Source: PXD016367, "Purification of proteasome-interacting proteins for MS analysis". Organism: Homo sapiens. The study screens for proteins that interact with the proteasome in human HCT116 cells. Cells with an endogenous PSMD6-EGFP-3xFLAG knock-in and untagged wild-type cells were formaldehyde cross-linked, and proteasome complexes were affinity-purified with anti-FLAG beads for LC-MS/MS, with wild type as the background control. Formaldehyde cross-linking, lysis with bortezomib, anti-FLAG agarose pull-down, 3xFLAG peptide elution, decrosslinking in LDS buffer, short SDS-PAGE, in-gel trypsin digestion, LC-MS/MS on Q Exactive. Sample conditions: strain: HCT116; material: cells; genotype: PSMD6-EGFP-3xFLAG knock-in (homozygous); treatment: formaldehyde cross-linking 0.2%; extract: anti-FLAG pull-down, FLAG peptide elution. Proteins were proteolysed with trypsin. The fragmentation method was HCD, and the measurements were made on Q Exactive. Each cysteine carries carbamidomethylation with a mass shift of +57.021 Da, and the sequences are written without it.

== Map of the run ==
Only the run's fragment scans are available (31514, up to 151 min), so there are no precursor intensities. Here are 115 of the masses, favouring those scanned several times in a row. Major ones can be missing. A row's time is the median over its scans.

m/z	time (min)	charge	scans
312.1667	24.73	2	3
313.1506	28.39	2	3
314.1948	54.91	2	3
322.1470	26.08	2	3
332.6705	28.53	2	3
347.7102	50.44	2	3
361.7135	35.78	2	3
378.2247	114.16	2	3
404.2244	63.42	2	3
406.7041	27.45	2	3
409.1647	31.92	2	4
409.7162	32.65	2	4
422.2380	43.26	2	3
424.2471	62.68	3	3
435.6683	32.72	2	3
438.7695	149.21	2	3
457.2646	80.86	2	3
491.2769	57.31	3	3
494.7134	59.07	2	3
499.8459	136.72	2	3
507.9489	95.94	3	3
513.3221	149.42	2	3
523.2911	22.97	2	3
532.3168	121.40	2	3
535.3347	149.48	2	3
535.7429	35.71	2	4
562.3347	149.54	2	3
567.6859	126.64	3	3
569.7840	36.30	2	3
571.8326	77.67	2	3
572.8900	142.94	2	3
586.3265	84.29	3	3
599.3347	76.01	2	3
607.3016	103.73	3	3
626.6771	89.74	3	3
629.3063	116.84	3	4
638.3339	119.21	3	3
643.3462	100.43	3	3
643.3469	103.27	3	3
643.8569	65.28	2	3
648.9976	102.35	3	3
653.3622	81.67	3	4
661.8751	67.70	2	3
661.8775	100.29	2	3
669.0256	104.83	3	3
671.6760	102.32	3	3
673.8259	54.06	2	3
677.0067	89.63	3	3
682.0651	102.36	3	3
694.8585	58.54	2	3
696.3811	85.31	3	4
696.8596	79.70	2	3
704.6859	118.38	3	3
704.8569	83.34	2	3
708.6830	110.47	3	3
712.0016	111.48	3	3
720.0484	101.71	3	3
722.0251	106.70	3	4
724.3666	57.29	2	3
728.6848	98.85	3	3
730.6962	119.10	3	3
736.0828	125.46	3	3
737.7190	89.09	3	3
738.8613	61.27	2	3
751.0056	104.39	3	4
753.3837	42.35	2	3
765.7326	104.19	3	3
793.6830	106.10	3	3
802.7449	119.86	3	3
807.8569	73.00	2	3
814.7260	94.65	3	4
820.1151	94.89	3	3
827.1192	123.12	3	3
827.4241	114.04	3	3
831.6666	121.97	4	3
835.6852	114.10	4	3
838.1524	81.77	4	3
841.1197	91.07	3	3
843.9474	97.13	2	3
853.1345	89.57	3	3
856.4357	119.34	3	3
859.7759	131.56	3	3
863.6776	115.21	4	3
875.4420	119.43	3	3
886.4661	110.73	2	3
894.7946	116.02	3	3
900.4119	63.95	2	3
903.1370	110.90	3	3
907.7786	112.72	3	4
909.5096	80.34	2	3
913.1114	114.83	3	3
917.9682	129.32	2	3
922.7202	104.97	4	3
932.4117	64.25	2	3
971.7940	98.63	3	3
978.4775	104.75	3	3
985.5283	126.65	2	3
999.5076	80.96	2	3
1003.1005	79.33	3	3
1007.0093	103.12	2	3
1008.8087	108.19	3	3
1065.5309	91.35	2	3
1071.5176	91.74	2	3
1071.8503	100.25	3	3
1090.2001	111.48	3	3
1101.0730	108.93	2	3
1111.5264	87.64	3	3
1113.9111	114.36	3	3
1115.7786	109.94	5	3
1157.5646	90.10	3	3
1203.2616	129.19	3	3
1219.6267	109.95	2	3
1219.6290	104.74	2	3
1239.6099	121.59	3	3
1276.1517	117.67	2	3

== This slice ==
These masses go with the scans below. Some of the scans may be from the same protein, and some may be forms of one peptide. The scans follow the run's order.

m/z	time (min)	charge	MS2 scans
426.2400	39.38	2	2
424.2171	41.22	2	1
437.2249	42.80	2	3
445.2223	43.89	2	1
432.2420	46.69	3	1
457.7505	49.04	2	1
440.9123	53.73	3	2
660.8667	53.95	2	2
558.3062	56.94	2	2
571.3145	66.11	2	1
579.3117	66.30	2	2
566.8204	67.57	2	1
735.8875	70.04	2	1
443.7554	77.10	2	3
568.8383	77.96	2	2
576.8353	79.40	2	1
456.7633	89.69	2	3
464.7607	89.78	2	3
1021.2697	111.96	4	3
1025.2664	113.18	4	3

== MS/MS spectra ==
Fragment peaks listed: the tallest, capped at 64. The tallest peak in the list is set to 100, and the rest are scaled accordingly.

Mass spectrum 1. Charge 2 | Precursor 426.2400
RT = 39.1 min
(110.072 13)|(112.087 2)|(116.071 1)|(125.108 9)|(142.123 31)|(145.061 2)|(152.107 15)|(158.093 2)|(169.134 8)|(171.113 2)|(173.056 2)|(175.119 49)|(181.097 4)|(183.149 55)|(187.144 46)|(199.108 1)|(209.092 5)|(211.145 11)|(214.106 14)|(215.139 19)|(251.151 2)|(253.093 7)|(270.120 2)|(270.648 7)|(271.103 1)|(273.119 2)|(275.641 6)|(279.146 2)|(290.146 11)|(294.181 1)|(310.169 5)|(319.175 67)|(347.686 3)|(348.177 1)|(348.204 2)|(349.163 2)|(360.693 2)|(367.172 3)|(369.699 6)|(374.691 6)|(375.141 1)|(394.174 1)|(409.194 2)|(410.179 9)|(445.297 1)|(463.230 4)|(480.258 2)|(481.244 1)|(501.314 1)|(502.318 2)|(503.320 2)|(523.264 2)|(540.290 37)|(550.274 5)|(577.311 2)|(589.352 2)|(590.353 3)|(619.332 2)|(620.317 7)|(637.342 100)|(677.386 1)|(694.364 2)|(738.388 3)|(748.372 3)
Fragment assignments: 175.119 = y1+ +R, 290.146 = y2+ +D, 540.290 = y4+ +IH, 270.648 = y4++, 637.342 = y5+ +P, 319.175 = y5++, 738.388 = y6+ +T, 369.699 = y6++, 215.139 = b2+ +LT, 158.093 = y1-NH3+, 273.119 = y2-NH3+, 409.194 = y3-H2O+, 410.179 = y3-NH3+, 523.264 = y4-NH3+, 619.332 = y5-H2O+, 620.317 = y5-NH3+, 310.169 = y5-H2O++, 360.693 = y6-H2O++, 294.181 = b3-H2O+, 187.144 = a2+, 171.113 = internal TP-CO, 181.097 = internal TP-H2O, 183.149 = internal PI-CO, 199.108 = internal TP, 211.145 = internal PI, 251.151 = internal IH, 253.093 = internal HD, 348.204 = internal PIH, 463.230 = internal PIHD, 110.072 = Imm-H, 112.087 = Imm-R-NH3
Peptide: LTPIHDR
How sure: 99%
Next best: none in contention

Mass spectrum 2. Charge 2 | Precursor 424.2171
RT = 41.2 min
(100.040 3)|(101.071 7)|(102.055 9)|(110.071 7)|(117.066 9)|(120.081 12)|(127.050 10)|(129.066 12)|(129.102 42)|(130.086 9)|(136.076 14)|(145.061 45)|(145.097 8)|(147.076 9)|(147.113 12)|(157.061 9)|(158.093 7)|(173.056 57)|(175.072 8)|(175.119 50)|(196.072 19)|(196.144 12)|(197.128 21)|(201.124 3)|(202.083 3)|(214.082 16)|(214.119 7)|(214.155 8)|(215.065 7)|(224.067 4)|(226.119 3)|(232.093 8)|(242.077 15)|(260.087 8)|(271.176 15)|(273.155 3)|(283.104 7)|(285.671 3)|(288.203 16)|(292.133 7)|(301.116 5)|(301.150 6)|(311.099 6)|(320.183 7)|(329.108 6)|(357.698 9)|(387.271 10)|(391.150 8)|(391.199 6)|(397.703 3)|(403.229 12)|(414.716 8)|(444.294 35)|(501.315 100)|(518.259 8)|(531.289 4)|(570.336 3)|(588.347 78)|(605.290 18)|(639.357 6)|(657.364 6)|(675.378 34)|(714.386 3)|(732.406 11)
Fragment assignments: 175.119 = y1+ +R, 288.203 = y2+ +I, 387.271 = y3+ +V, 444.294 = y4+ +G, 501.315 = y5+ +G, 588.347 = y6+ +S, 675.378 = y7+ +S, 732.406 = y8+ +G, 173.056 = b2+ +DG, 260.087 = b3+ +S, 158.093 = y1-NH3+, 271.176 = y2-NH3+, 570.336 = y6-H2O+, 285.671 = y6-H2O++, 657.364 = y7-H2O+, 714.386 = y8-H2O+, 357.698 = y8-H2O++, 242.077 = b3-H2O+, 329.108 = b4-H2O+, 145.061 = a2+, 232.093 = a3+, 147.076 = internal SS-CO, 157.061 = internal SS-H2O, 175.072 = internal SS, 202.083 = internal SGG, 214.119 = internal GGV, 301.150 = internal SGGV
Peptide: DGSSGGVIR
How sure: 99%
Next best: none in contention

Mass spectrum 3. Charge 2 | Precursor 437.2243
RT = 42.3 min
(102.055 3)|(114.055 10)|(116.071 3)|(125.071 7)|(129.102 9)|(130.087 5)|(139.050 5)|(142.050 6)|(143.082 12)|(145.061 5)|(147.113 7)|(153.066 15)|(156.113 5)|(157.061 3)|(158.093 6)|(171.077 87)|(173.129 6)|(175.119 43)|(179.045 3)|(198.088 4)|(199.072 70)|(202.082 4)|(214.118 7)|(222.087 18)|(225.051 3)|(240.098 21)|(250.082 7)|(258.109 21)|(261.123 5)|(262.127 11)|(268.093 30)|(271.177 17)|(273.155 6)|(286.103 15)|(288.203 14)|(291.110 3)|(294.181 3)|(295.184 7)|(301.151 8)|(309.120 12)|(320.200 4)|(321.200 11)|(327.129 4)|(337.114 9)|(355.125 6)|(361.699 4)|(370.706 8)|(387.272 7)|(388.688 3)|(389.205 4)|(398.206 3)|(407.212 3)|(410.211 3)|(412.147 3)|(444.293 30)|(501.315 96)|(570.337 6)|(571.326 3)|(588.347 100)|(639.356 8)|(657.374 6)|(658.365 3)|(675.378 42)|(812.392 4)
Against scan 2, the neutral mass is about 26.01 Da heavier. Recurring here: scan 2's y1+, y2+, y3+, y4+, y5+, y6+ and y7+. Moved by the same mass: that scan's b2+ to 199.072, b3+ to 286.103.
Fragment assignments: 175.119 = y1+ +R, 288.203 = y2+ +I, 387.272 = y3+ +V, 444.293 = y4+ +G, 501.315 = y5+ +G, 588.347 = y6+ +S, 675.378 = y7+ +S, 142.050 = b1+ +(+26.02)-D, 199.072 = b2+ +G, 286.103 = b3+ +S, 158.093 = y1-NH3+, 271.177 = y2-NH3+, 570.337 = y6-H2O+, 657.374 = y7-H2O+, 268.093 = b3-H2O+, 355.125 = b4-H2O+, 412.147 = b5-H2O+, 114.055 = a1+, 171.077 = a2+, 258.109 = a3+, 145.061 = internal GS, 202.082 = internal SGG, 214.118 = internal GGV, 301.151 = internal SGGV
Peptide: (+26.02)-DGSSGGVIR
How sure: 90%
Next best: none in contention

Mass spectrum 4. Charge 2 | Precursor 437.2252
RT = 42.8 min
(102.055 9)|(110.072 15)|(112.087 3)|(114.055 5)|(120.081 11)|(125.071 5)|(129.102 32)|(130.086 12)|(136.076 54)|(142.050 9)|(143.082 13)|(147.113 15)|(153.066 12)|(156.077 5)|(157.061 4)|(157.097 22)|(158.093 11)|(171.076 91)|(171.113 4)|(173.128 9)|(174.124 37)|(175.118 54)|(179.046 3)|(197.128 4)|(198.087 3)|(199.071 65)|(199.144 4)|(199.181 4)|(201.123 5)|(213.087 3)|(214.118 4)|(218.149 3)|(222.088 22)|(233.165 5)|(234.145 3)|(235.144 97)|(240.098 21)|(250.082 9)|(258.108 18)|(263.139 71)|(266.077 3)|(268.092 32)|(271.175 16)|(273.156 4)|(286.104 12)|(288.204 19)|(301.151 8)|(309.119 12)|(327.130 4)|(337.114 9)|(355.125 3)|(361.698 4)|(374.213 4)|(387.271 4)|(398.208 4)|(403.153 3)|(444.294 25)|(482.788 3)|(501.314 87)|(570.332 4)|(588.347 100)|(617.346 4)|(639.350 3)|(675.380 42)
Same precursor as scan 3. The peaks in common include scan 3's b3+, y1+, y2+, y3+, y4+, y5+, y6+ and y7+.
Fragment assignments: 175.118 = y1+ +R, 288.204 = y2+ +I, 387.271 = y3+ +V, 444.294 = y4+ +G, 501.314 = y5+ +G, 588.347 = y6+ +S, 675.380 = y7+ +S, 142.050 = b1+ +(+26.02)-D, 199.071 = b2+ +G, 286.104 = b3+ +S, 158.093 = y1-NH3+, 271.175 = y2-NH3+, 570.332 = y6-H2O+, 268.092 = b3-H2O+, 355.125 = b4-H2O+, 114.055 = a1+, 171.076 = a2+, 258.108 = a3+, 129.102 = internal GV-CO, 157.097 = internal GV, 214.118 = internal GGV, 301.151 = internal SGGV, 112.087 = Imm-R-NH3
Peptide: (+26.02)-DGSSGGVIR
How sure: 85%
Next best: none in contention

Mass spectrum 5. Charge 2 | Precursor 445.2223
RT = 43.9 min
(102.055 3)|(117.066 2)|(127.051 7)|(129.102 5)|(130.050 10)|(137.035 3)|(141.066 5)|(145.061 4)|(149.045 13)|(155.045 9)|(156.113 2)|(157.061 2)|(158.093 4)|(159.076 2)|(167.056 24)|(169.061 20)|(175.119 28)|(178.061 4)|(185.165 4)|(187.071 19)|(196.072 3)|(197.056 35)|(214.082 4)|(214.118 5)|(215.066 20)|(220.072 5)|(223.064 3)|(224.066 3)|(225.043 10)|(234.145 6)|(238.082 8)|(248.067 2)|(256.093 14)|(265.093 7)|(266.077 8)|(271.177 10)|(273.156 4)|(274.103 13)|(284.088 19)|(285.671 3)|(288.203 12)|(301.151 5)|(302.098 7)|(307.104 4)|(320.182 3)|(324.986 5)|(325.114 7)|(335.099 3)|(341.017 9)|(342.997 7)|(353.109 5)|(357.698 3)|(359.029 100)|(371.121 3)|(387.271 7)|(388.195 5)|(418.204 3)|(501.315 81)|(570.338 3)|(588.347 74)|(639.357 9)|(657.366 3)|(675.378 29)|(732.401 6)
Against scan 2, the neutral mass is about 42.01 Da heavier. Recurring here: scan 2's y1+, y2+, y3+, y5+, y6+, y7+ and y8+. Moved by the same mass: scan 2's b2+ to 215.066, b3+ to 302.098.
Fragment assignments: 175.119 = y1+ +R, 288.203 = y2+ +I, 387.271 = y3+ +V, 501.315 = y5+ +GG, 588.347 = y6+ +S, 675.378 = y7+ +S, 732.401 = y8+ +G, 215.066 = b2+ +(+42.01)-DG, 302.098 = b3+ +S, 158.093 = y1-NH3+, 271.177 = y2-NH3+, 570.338 = y6-H2O+, 285.671 = y6-H2O++, 657.366 = y7-H2O+, 357.698 = y8-H2O++, 197.056 = b2-H2O+, 284.088 = b3-H2O+, 371.121 = b4-H2O+, 130.050 = a1+, 187.071 = a2+, 274.103 = a3+, 117.066 = internal GS-CO, 127.051 = internal GS-H2O, 145.061 = internal GS, 214.118 = internal GGV, 301.151 = internal SGGV
Peptide: (+42.01)-DGSSGGVIR
How sure: 85%
Next best: none in contention

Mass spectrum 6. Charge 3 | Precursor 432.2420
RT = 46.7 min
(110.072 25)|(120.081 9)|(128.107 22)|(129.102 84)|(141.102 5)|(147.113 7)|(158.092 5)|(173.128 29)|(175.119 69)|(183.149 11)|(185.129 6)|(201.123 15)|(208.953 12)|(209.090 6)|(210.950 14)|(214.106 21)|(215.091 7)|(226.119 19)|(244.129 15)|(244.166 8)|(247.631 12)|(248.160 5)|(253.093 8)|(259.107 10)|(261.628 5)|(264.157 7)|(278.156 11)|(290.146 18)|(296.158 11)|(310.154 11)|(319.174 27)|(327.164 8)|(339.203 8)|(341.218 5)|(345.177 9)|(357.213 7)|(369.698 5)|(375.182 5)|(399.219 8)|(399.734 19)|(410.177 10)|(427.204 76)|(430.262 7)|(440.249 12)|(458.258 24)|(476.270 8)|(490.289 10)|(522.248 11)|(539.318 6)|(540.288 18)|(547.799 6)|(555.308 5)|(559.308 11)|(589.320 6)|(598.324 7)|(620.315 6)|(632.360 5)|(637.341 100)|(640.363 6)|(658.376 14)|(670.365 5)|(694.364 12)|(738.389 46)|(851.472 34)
Relative to scan 1, this peptide measures about 443.24 Da heavier. Shared peaks include that scan's y1+, y2+, y4+, y5+, y5++, y6+ and y6++. Shifted by that mass: scan 1's b2+ to 658.376 (b6+ here).
Fragment assignments: 175.119 = y1+ +R, 290.146 = y2+ +D, 427.204 = y3+ +H, 214.106 = y3++, 540.288 = y4+ +I, 637.341 = y5+ +P, 319.174 = y5++, 738.389 = y6+ +T, 369.698 = y6++, 851.472 = y7+ +L, 490.289 = y8++ +K, 547.799 = y9++ +D, 598.324 = y10++ +T, 399.219 = y10+++, 201.123 = b2+ +VT, 658.376 = b6+, 158.092 = y1-NH3+, 410.177 = y3-NH3+, 620.315 = y5-NH3+, 589.320 = y10-H2O++, 539.318 = b5-H2O+, 640.363 = b6-H2O+, 173.128 = a2+, 244.129 = internal DK, 253.093 = internal HD, 327.164 = internal TDK-H2O, 345.177 = internal TDK, 357.213 = internal DKL, 458.258 = internal TDKL, 110.072 = Imm-H
Peptide: VTDKLTPIHDR
How sure: 99%
Next best: none in contention

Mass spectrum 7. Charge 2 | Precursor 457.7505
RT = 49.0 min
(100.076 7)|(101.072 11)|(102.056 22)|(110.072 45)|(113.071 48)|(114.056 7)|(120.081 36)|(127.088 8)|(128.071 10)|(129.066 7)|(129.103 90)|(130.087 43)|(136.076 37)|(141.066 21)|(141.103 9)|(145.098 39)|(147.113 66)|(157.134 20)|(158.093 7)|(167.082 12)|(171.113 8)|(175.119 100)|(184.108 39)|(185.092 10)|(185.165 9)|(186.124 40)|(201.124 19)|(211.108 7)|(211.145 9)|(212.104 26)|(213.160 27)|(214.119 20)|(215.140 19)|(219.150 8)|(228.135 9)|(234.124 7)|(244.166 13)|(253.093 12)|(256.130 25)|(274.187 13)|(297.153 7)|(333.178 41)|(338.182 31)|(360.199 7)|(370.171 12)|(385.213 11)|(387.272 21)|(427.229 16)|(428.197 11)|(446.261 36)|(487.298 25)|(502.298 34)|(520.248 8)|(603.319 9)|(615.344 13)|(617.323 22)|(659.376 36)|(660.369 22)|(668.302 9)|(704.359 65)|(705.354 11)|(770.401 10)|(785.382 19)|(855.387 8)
Fragment assignments: 147.113 = y1+ +K, 333.178 = y3+ +GE, 446.261 = y4+ +L, 659.376 = y6+ +NV, 128.071 = b1+ +(+26.02)-T, 256.130 = b2+ +Q, 370.171 = b3+ +N, 129.103 = y1-H2O+, 130.087 = y1-NH3+, 770.401 = y7-NH3+, 385.213 = y7-H2O++, 100.076 = a1+, 228.135 = a2+, 101.072 = Imm-Q, 102.056 = Imm-E
Peptide: (+26.02)-TQNVLGEK
How sure: 85%
Next best: none in contention

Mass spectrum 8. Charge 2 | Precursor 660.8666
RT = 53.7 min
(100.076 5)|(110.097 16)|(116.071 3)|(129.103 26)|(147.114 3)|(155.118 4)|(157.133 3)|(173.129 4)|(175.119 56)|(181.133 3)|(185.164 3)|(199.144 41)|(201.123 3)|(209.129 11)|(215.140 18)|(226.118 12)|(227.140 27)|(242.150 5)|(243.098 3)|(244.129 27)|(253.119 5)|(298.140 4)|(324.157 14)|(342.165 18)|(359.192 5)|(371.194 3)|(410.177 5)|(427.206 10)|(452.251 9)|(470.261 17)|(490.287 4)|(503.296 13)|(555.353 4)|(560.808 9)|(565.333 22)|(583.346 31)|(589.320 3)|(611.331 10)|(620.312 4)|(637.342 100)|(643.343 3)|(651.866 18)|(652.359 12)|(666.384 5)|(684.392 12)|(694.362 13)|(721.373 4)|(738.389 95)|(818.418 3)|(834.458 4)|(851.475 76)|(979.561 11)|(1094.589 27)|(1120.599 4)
Fragment assignments: nothing assigned
Peptide: none found

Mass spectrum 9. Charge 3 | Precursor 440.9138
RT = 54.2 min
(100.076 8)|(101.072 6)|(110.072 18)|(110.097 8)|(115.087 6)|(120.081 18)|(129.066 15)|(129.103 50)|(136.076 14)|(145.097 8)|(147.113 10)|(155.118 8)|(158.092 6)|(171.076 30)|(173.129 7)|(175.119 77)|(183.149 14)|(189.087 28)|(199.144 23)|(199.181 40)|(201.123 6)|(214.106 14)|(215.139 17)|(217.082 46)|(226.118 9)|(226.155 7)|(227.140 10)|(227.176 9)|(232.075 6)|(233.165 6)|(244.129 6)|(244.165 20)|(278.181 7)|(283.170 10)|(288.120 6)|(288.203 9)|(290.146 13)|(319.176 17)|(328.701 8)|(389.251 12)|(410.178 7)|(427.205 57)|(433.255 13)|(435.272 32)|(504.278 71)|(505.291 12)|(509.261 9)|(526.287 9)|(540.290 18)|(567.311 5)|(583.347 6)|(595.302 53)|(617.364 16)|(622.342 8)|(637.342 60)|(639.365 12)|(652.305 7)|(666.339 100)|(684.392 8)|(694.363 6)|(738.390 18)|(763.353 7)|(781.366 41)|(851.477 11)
Relative to scan 6, the neutral mass is about 26.02 Da heavier. Recurring here: that scan's y2+, y3+, y3++, y4+, y5+, y5++, y6+ and y7+. Moved by the same mass: scan 6's b2+ to 227.140, b6+ to 684.392.
Fragment assignments: 175.119 = y1+ +R, 290.146 = y2+ +D, 427.205 = y3+ +H, 214.106 = y3++, 540.290 = y4+ +I, 637.342 = y5+ +P, 319.176 = y5++, 738.390 = y6+ +T, 851.477 = y7+ +L, 227.140 = b2+ +(+26.02)-VT, 583.347 = b5+ +DKL, 684.392 = b6+ +T, 158.092 = y1-NH3+, 410.178 = y3-NH3+, 283.170 = b5-H2O++, 199.144 = a2+, 110.072 = Imm-H
Peptide: (+26.02)-VTDKLTPIHDR
How sure: 80%
Next best: none in contention

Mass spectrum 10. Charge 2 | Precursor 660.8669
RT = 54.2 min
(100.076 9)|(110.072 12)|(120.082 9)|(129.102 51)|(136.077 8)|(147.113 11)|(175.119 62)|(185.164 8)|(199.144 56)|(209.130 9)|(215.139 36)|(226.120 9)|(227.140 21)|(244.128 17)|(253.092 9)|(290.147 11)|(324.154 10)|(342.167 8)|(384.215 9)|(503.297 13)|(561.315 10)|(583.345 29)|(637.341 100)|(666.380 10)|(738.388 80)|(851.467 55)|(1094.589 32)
Against scan 6, this peptide measures about 26.02 Da heavier. The peaks in common include that scan's y1+, y2+, y5+, y6+ and y7+. Shifted by that mass: scan 6's b2+ to 227.140.
Fragment assignments: 175.119 = y1+ +R, 290.147 = y2+ +D, 637.341 = y5+ +PIH, 738.388 = y6+ +T, 851.467 = y7+ +L, 1094.589 = y9+ +DK, 227.140 = b2+ +(+26.02)-VT, 342.167 = b3+ +D, 583.345 = b5+ +KL, 209.130 = b2-H2O+, 324.154 = b3-H2O+, 666.380 = b6-H2O+, 199.144 = a2+, 215.139 = internal LT, 244.128 = internal DK, 253.092 = internal HD, 110.072 = Imm-H
Peptide: (+26.02)-VTDKLTPIHDR
How sure: 85%
Next best: none in contention

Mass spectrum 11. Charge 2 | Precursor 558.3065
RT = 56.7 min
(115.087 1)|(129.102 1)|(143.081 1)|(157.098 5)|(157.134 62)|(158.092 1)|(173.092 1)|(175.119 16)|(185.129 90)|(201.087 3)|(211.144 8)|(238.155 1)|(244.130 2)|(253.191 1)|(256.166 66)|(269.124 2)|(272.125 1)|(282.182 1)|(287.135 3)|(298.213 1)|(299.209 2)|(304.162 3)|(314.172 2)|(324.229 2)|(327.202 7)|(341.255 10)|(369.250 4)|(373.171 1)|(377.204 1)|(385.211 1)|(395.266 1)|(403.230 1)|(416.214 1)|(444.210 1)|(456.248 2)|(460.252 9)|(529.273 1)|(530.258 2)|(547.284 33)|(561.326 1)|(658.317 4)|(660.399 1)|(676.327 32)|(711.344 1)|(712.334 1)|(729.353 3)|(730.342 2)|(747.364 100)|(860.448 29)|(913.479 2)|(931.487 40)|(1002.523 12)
Fragment assignments: 175.119 = y1+ +R, 304.162 = y2+ +E, 403.230 = y3+ +V, 460.252 = y4+ +G, 547.284 = y5+ +S, 676.327 = y6+ +E, 747.364 = y7+ +A, 860.448 = y8+ +I, 931.487 = y9+ +A, 1002.523 = y10+ +A, 185.129 = b2+ +LA, 256.166 = b3+ +A, 369.250 = b4+ +I, 158.092 = y1-NH3+, 287.135 = y2-NH3+, 529.273 = y5-H2O+, 530.258 = y5-NH3+, 658.317 = y6-H2O+, 729.353 = y7-H2O+, 730.342 = y7-NH3+, 913.479 = y9-H2O+, 238.155 = b3-H2O+, 157.134 = a2+, 341.255 = a4+, 115.087 = internal AA-CO, 129.102 = internal GV-CO, 143.081 = internal AA, 157.098 = internal GV, 173.092 = internal AE-CO, 201.087 = internal AE, 244.130 = internal SGV, 314.172 = internal IAE, 327.202 = internal AAIA, 373.171 = internal ESGV, 385.211 = internal AIAE
Peptide: LAAIAESGVER
How sure: 99%
Next best: none in contention

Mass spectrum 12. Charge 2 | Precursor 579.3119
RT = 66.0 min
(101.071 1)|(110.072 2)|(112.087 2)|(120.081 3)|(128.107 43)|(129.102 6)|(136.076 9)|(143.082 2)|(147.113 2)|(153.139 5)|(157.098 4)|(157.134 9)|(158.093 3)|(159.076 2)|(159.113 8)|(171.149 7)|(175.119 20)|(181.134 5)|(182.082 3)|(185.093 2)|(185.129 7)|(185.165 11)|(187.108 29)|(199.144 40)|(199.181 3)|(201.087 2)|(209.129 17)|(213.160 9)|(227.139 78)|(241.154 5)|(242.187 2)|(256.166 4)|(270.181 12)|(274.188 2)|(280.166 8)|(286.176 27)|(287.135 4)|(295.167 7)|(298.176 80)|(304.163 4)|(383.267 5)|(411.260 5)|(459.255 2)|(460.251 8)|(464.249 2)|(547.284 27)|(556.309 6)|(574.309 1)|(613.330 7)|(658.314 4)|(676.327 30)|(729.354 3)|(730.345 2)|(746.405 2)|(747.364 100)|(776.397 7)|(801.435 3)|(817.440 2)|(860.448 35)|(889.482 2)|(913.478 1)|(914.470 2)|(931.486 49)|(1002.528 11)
Against scan 11, this peptide measures about 42.01 Da heavier. The peaks in common include scan 11's y2+, y4+, y5+, y6+, y7+, y8+, y9+ and y10+. Shifted by that mass: scan 11's b2+ to 227.139, b3+ to 298.176, b4+ to 411.260.
Fragment assignments: 175.119 = y1+ +R, 304.163 = y2+ +E, 460.251 = y4+ +GV, 547.284 = y5+ +S, 676.327 = y6+ +E, 747.364 = y7+ +A, 860.448 = y8+ +I, 931.486 = y9+ +A, 1002.528 = y10+ +A, 227.139 = b2+ +(+42.01)-LA, 298.176 = b3+ +A, 411.260 = b4+ +I, 158.093 = y1-NH3+, 287.135 = y2-NH3+, 658.314 = y6-H2O+, 729.354 = y7-H2O+, 913.478 = y9-H2O+, 209.129 = b2-H2O+, 280.166 = b3-H2O+, 128.107 = a1+, 199.144 = a2+, 270.181 = a3+, 383.267 = a4+, 129.102 = internal GV-CO, 143.082 = internal AA, 157.098 = internal GV, 157.134 = internal AI-CO, 185.129 = internal AI, 201.087 = internal AE, 256.166 = internal AAI, 112.087 = Imm-R-NH3
Peptide: (+42.01)-LAAIAESGVER
How sure: 75%
Next best: none in contention

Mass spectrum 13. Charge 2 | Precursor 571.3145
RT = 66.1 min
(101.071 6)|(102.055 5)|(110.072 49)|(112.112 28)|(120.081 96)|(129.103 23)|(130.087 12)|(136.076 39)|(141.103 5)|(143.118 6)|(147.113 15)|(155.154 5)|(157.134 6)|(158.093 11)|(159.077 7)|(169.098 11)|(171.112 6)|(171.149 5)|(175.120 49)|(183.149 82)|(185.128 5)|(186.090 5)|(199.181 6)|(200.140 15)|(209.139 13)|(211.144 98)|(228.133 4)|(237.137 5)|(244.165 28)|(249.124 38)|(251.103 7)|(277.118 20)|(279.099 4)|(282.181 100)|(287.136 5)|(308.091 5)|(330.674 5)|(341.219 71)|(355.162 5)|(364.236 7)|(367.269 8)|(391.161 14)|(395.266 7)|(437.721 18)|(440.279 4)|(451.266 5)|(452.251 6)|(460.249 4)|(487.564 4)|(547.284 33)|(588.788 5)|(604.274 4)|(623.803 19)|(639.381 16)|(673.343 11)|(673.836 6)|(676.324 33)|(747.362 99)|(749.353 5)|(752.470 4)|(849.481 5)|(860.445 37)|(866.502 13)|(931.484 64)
Compared with scan 11, this peptide measures about 26.02 Da heavier. Recurring here: that scan's y1+, y4+, y5+, y6+, y7+, y8+ and y9+. Moved by the same mass: scan 11's b2+ to 211.144, b3+ to 282.181, b4+ to 395.266.
Fragment assignments: 175.120 = y1+ +R, 460.249 = y4+ +GVE, 547.284 = y5+ +S, 676.324 = y6+ +E, 747.362 = y7+ +A, 860.445 = y8+ +I, 931.484 = y9+ +A, 211.144 = b2+ +(+26.02)-LA, 282.181 = b3+ +A, 395.266 = b4+ +I, 158.093 = y1-NH3+, 287.136 = y2-NH3+, 112.112 = a1+, 183.149 = a2+, 367.269 = a4+, 157.134 = internal AI-CO, 185.128 = internal AI, 102.055 = Imm-E
Peptide: (+26.02)-LAAIAESGVER
How sure: 85%
Next best: none in contention

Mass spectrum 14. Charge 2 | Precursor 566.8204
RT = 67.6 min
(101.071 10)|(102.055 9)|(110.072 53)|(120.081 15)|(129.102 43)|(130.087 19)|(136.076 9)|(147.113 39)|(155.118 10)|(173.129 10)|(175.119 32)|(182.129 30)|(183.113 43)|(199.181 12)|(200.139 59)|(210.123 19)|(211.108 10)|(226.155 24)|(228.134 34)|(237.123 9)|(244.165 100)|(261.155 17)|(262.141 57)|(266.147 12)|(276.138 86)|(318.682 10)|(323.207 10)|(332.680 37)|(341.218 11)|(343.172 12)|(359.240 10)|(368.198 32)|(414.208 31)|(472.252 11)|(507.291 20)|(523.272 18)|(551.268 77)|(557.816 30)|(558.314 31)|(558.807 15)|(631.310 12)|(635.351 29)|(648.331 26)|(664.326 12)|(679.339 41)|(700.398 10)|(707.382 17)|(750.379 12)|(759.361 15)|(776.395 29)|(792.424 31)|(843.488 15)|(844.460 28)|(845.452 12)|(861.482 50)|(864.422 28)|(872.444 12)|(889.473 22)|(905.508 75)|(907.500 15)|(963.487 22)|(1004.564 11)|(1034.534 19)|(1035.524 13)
Fragment assignments: 147.113 = y1+ +K, 244.165 = y2+ +P, 679.339 = y6+, 792.424 = y7+ +L, 905.508 = y8+ +L, 228.134 = b2+ +QV, 341.218 = b3+ +L, 648.331 = b6+ +LGD(+21.98), 776.395 = b7+ +Q, 889.473 = b8+ +I, 129.102 = y1-H2O+, 130.087 = y1-NH3+, 226.155 = y2-H2O+, 210.123 = b2-H2O+, 211.108 = b2-NH3+, 323.207 = b3-H2O+, 631.310 = b6-NH3+, 759.361 = b7-NH3+, 872.444 = b8-NH3+, 101.071 = a1+, 200.139 = a2+, 861.482 = a8+, 557.816 = precursor-H2O++, 558.314 = precursor-NH3++
Peptide: QVLLGDQIPK with a sodium ion in place of a proton (+21.982 Da) (unlocalised)
How sure: 90%
Next best: none in contention

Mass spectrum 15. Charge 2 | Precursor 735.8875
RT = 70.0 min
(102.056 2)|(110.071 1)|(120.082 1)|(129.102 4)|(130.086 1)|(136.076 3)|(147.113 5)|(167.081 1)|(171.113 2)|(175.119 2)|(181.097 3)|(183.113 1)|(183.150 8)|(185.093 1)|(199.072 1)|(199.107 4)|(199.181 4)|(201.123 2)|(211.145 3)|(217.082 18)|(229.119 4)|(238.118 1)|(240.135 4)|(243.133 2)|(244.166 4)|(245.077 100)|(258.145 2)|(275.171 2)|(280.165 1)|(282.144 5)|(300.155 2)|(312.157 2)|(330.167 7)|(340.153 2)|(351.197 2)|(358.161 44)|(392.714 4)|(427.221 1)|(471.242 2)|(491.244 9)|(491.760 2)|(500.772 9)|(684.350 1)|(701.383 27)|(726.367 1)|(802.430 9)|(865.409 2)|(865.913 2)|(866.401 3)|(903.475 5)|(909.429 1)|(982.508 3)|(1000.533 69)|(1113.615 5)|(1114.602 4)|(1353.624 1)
Fragment assignments: 147.113 = y1+ +K, 275.171 = y2+ +Q, 491.244 = y4+ +SE, 701.383 = y6+ +PI, 351.197 = y6++, 802.430 = y7+ +T, 903.475 = y8+ +T, 1000.533 = y9+ +P, 500.772 = y9++, 1113.615 = y10+ +L, 245.077 = b2+ +DE, 358.161 = b3+ +I, 471.242 = b4+ +L, 129.102 = y1-H2O+, 130.086 = y1-NH3+, 258.145 = y2-NH3+, 684.350 = y6-NH3+, 392.714 = y7-H2O++, 491.760 = y9-H2O++, 340.153 = b3-H2O+, 217.082 = a2+, 330.167 = a3+, 171.113 = internal PT-CO, 181.097 = internal PT-H2O, 183.113 = internal IS-H2O, 183.150 = internal LP-CO, 199.107 = internal PT, 201.123 = internal IS, 211.145 = internal LP, 243.133 = internal EI, 282.144 = internal PTT-H2O, 300.155 = internal PTT, 427.221 = internal PISE, 102.056 = Imm-E
Peptide: DEILPTTPISEQK
How sure: 99%
Next best: none in contention

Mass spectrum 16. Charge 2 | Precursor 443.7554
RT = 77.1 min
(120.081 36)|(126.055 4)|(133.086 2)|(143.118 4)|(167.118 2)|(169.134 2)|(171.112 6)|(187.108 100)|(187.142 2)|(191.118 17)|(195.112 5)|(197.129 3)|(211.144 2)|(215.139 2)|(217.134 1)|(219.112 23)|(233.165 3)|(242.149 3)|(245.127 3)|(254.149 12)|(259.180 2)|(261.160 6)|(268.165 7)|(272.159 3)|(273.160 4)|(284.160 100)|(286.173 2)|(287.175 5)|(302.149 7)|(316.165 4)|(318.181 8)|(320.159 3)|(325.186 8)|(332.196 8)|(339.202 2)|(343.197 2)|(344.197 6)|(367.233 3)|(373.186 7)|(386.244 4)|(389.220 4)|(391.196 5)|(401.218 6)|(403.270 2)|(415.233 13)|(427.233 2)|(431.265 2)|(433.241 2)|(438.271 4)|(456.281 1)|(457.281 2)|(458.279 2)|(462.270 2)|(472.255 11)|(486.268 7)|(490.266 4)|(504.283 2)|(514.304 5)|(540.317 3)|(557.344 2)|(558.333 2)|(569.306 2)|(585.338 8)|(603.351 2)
Fragment assignments: 187.108 = y2+ +PA, 284.160 = y3+ +P, 219.112 = b2+ +FA, 318.181 = b3+ +V, 389.220 = b4+ +A, 490.266 = b5+ +T, 603.351 = b6+ +L, 472.255 = b5-H2O+, 585.338 = b6-H2O+, 191.118 = a2+, 462.270 = a5+, 143.118 = internal AV-CO, 167.118 = internal PP-CO, 171.112 = internal AV, 195.112 = internal PP, 197.129 = internal TL-H2O, 211.144 = internal LP, 215.139 = internal TL, 242.149 = internal AVA, 254.149 = internal VAT-H2O, 268.165 = internal ATL-H2O, 272.159 = internal VAT, 286.173 = internal ATL, 343.197 = internal AVAT, 120.081 = Imm-F
Peptide: FAVATLPPA
How sure: 99%
Next best: none in contention

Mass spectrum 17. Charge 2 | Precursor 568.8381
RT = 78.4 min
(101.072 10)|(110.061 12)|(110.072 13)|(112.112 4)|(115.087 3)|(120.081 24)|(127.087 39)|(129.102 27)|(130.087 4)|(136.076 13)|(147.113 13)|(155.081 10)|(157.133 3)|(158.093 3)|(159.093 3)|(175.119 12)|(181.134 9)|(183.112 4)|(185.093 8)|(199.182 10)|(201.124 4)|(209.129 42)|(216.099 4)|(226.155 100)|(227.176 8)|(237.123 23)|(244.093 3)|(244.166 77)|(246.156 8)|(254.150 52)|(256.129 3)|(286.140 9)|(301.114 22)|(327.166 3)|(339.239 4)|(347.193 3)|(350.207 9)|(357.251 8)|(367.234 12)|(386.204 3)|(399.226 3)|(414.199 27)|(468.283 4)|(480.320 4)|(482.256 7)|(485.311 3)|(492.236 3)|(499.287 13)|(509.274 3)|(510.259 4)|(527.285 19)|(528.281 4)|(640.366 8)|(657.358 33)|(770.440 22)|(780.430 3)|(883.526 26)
Relative to scan 14, the neutral mass is about 4.04 Da heavier. Recurring here: that scan's y1+ and y2+. Shifted by that mass: scan 14's b7+ to 780.430.
Fragment assignments: 147.113 = y1+ +K, 244.166 = y2+ +P, 357.251 = y3+ +I, 485.311 = y4+ +Q, 657.358 = y6+ +GD, 770.440 = y7+ +L, 883.526 = y8+ +L, 155.081 = b1+ +(+26.02)-Q, 254.150 = b2+ +V, 367.234 = b3+ +L, 480.320 = b4+ +L, 780.430 = b7+ +GDQ, 129.102 = y1-H2O+, 130.087 = y1-NH3+, 468.283 = y4-NH3+, 237.123 = b2-NH3+, 350.207 = b3-NH3+, 127.087 = a1+, 226.155 = a2+, 339.239 = a3+, 199.182 = internal LL-CO, 216.099 = internal DQ-CO, 227.176 = internal LL, 244.093 = internal DQ, 286.140 = internal LGD, 301.114 = internal GDQ, 399.226 = internal LLGD, 414.199 = internal LGDQ, 101.072 = Imm-Q
Peptide: (+26.02)-QVLLGDQIPK
How sure: 90%
Next best: none in contention

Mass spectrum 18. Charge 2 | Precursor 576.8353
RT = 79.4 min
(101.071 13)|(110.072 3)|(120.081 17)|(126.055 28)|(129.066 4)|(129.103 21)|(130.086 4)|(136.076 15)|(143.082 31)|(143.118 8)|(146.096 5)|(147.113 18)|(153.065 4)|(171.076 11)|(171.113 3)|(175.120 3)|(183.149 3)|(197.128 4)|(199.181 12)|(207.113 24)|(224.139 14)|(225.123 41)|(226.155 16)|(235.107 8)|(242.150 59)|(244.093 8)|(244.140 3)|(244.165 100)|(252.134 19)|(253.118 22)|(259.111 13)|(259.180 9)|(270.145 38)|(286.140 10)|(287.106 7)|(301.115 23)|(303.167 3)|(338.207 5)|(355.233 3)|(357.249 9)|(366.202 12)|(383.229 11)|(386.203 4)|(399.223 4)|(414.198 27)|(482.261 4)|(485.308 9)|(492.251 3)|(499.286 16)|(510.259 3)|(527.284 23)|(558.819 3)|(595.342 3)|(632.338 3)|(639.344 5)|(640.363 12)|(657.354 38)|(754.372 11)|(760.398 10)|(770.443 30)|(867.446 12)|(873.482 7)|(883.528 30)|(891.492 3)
Compared with scan 17, the neutral mass is about 15.99 Da heavier. The peaks in common include that scan's y1+, y2+, y3+, y4+, y6+, y7+ and y8+. Moved by the same mass: scan 17's b1+ to 171.076, b2+ to 270.145, b3+ to 383.229.
Fragment assignments: 147.113 = y1+ +K, 244.165 = y2+ +P, 357.249 = y3+ +I, 485.308 = y4+ +Q, 657.354 = y6+ +GD, 770.443 = y7+ +L, 883.528 = y8+ +L, 171.076 = b1+ +(+42.01)-Q, 270.145 = b2+ +V, 383.229 = b3+ +L, 129.103 = y1-H2O+, 130.086 = y1-NH3+, 226.155 = y2-H2O+, 639.344 = y6-H2O+, 252.134 = b2-H2O+, 253.118 = b2-NH3+, 366.202 = b3-NH3+, 891.492 = b8-H2O+, 143.082 = a1+, 242.150 = a2+, 355.233 = a3+, 143.118 = internal LG-CO, 171.113 = internal LG, 244.093 = internal DQ, 286.140 = internal LGD, 301.115 = internal GDQ, 399.223 = internal LLGD, 414.198 = internal LGDQ, 101.071 = Imm-Q
Peptide: (+42.01)-QVLLGDQIPK
How sure: 80%
Next best: none in contention

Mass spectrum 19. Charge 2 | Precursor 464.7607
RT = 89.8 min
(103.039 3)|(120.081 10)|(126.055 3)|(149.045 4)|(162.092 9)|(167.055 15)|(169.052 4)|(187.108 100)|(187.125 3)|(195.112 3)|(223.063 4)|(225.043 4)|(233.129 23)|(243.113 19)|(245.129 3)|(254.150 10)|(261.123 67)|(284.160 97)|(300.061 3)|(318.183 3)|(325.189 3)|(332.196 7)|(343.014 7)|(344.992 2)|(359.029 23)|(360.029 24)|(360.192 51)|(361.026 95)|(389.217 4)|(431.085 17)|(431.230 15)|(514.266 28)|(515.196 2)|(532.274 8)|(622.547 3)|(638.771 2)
Against scan 16, this peptide measures about 42.01 Da heavier. The peaks in common include that scan's y2+ and y3+. Shifted by that mass: scan 16's b2+ to 261.123, b3+ to 360.192, b4+ to 431.230, b5+ to 532.274.
Fragment assignments: 187.108 = y2+ +PA, 284.160 = y3+ +P, 261.123 = b2+ +(+42.01)-FA, 360.192 = b3+ +V, 431.230 = b4+ +A, 532.274 = b5+ +T, 243.113 = b2-H2O+, 514.266 = b5-H2O+, 162.092 = a1+, 233.129 = a2+, 332.196 = a3+, 195.112 = internal PP, 120.081 = Imm-F
Peptide: (+42.01)-FAVATLPPA
How sure: 90%
Next best: none in contention

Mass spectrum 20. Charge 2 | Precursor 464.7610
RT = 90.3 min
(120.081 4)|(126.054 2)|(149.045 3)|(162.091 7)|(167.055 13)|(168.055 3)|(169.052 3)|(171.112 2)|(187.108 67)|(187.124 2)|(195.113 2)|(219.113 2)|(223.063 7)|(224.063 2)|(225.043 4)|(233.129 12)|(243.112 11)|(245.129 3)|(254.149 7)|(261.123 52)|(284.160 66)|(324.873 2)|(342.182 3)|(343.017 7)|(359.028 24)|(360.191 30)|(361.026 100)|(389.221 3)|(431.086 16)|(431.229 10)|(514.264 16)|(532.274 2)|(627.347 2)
The same precursor as scan 19. Recurring here: scan 19's b2+, b3+, b4+, b5+, y2+ and y3+.
Fragment assignments: 187.108 = y2+ +PA, 284.160 = y3+ +P, 261.123 = b2+ +(+42.01)-FA, 360.191 = b3+ +V, 431.229 = b4+ +A, 532.274 = b5+ +T, 243.112 = b2-H2O+, 342.182 = b3-H2O+, 514.264 = b5-H2O+, 627.347 = b6-H2O+, 162.091 = a1+, 233.129 = a2+, 171.112 = internal AV, 195.113 = internal PP, 120.081 = Imm-F
Peptide: (+42.01)-FAVATLPPA
How sure: 85%
Next best: none in contention

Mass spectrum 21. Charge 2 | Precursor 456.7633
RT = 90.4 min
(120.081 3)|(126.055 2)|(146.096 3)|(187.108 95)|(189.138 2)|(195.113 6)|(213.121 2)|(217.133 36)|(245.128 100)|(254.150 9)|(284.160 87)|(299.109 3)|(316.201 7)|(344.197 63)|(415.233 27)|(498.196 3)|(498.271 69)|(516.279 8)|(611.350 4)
Relative to scan 16, the neutral mass is about 26.02 Da heavier. Recurring here: scan 16's y2+ and y3+. Moved by the same mass: scan 16's b2+ to 245.128, b3+ to 344.197, b4+ to 415.233, b5+ to 516.279.
Fragment assignments: 187.108 = y2+ +PA, 284.160 = y3+ +P, 245.128 = b2+ +(+26.02)-FA, 344.197 = b3+ +V, 415.233 = b4+ +A, 516.279 = b5+ +T, 498.271 = b5-H2O+, 611.350 = b6-H2O+, 146.096 = a1+, 217.133 = a2+, 316.201 = a3+, 195.113 = internal PP, 120.081 = Imm-F
Peptide: (+26.02)-FAVATLPPA
How sure: 90%
Next best: none in contention

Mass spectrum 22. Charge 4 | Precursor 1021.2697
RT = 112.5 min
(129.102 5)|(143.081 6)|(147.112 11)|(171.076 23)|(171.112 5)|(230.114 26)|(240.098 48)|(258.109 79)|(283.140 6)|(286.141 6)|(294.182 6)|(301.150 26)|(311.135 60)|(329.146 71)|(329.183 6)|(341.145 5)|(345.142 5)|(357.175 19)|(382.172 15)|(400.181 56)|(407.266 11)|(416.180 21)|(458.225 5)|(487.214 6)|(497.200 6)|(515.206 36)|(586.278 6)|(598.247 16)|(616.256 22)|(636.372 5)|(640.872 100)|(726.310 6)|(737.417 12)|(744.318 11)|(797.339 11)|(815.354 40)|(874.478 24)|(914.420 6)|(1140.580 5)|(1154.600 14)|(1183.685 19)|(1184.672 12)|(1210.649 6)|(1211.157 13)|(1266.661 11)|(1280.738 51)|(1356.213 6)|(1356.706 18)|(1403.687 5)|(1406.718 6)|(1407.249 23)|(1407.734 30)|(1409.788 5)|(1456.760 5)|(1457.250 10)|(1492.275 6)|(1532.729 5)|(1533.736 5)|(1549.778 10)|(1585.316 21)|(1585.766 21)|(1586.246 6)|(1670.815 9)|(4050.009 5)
Fragment assignments: 147.112 = y1+ +K, 294.182 = y2+ +F, 407.266 = y3+ +L, 636.372 = y6+ +AAS, 737.417 = y7+ +T, 874.478 = y8+ +H, 1183.685 = y11+ +PLV, 1280.738 = y12+ +P, 640.872 = y12++, 1409.788 = y13+ +E, 1210.649 = y22++, 1356.213 = y24++ +YQ, 171.076 = b2+ +(+26.02)-SG, 258.109 = b3+ +S, 329.146 = b4+ +A, 400.181 = b5+ +A, 515.206 = b6+ +D, 616.256 = b7+ +T, 744.318 = b8+ +Q, 815.354 = b9+ +A, 914.420 = b10+ +V, 129.102 = y1-H2O+, 240.098 = b3-H2O+, 311.135 = b4-H2O+, 382.172 = b5-H2O+, 497.200 = b6-H2O+, 598.247 = b7-H2O+, 726.310 = b8-H2O+, 797.339 = b9-H2O+, 143.081 = a2+, 230.114 = a3+, 301.150 = a4+, 487.214 = a6+, 171.112 = internal AV, 286.141 = internal VAD, 341.145 = internal NEP, 345.142 = internal DTQ, 357.175 = internal ELN, 416.180 = internal ADTQ, 1211.157 = y22++ M+1, 1356.706 = y24++ M+1
Peptide: (+26.02)-SGSAADTQAVADAVTYQLGFHSIELNEPPLVHTAASLFK
How sure: 90%
Next best: none in contention

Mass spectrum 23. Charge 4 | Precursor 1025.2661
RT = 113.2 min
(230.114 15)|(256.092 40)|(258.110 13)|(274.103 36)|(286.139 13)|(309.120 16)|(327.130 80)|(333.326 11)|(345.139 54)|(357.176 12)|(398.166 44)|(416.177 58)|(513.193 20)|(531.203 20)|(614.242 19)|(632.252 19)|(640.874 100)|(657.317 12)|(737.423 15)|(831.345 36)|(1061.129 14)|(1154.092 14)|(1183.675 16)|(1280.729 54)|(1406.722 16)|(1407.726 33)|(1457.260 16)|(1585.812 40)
Fragment assignments: 737.423 = y7+, 1183.675 = y11+, 1280.729 = y12+ +P, 640.874 = y12++, 1154.092 = y21++, 1406.722 = y25++, 274.103 = b3+ +(+42.01)-SGS, 345.139 = b4+ +A, 416.177 = b5+ +A, 531.203 = b6+ +D, 632.252 = b7+ +T, 831.345 = b9+ +QA, 256.092 = b3-H2O+, 327.130 = b4-H2O+, 398.166 = b5-H2O+, 513.193 = b6-H2O+, 614.242 = b7-H2O+, 230.114 = internal TQ, 258.110 = internal AAD, 286.139 = internal VAD, 357.176 = internal ELN
Peptide: (+42.01)-SGSAADTQAVADAVTYQLGFHSIELNEPPLVHTAASLFK
How sure: 40%
Next best: none in contention

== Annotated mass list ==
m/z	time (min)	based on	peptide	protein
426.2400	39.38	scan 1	LTPIHDR	PSMB6
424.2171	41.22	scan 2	DGSSGGVIR	PSMB6
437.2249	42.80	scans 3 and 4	(+26.02)-DGSSGGVIR	PSMB6
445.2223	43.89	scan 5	(+42.01)-DGSSGGVIR	PSMB6
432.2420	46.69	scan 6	VTDKLTPIHDR	PSMB6
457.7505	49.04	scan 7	(+26.02)-TQNVLGEK	RPS3
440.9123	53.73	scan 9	(+26.02)-VTDKLTPIHDR (uncertain)	PSMB6, if the peptide is right
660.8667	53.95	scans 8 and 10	(+26.02)-VTDKLTPIHDR	PSMB6
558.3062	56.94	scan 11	LAAIAESGVER	PSMB6
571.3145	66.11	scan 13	(+26.02)-LAAIAESGVER	PSMB6
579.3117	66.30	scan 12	(+42.01)-LAAIAESGVER (uncertain)	PSMB6, if the peptide is right
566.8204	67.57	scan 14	QVLLGDQIPK and a sodium ion in place of a proton (+21.982 Da), position not fixed by the fragments	PSMB6
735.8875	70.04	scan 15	DEILPTTPISEQK	RPS3
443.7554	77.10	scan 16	FAVATLPPA	PSMB6
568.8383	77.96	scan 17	(+26.02)-QVLLGDQIPK	PSMB6
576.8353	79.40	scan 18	(+42.01)-QVLLGDQIPK (uncertain)	PSMB6, if the peptide is right
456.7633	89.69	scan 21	(+26.02)-FAVATLPPA	PSMB6
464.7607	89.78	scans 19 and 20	(+42.01)-FAVATLPPA	PSMB6
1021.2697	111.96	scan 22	(+26.02)-SGSAADTQAVADAVTYQLGFHSIELNEPPLVHTAASLFK	PSMB6
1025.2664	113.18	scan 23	(+42.01)-SGSAADTQAVADAVTYQLGFHSIELNEPPLVHTAASLFK (only a guess)	PSMB6, if the peptide is right

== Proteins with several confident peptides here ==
- Scans 1, 2, 3, 4, 5, 6, 10, 11, 13, 14, 16, 17, 19, 20, 21 and 22: 7 peptides of Proteasome subunit beta type-6 (PSMB6, P28072). These scans cover residues 64-74, 80-118 and 201-239 of its 239 residues. Scans 9, 12, 18 and 23 may belong here too.
- Scans 7 and 15: 2 peptides of Small ribosomal subunit protein uS3 (RPS3, P23396). These scans cover residues 55-62 and 215-227 of its 243 residues.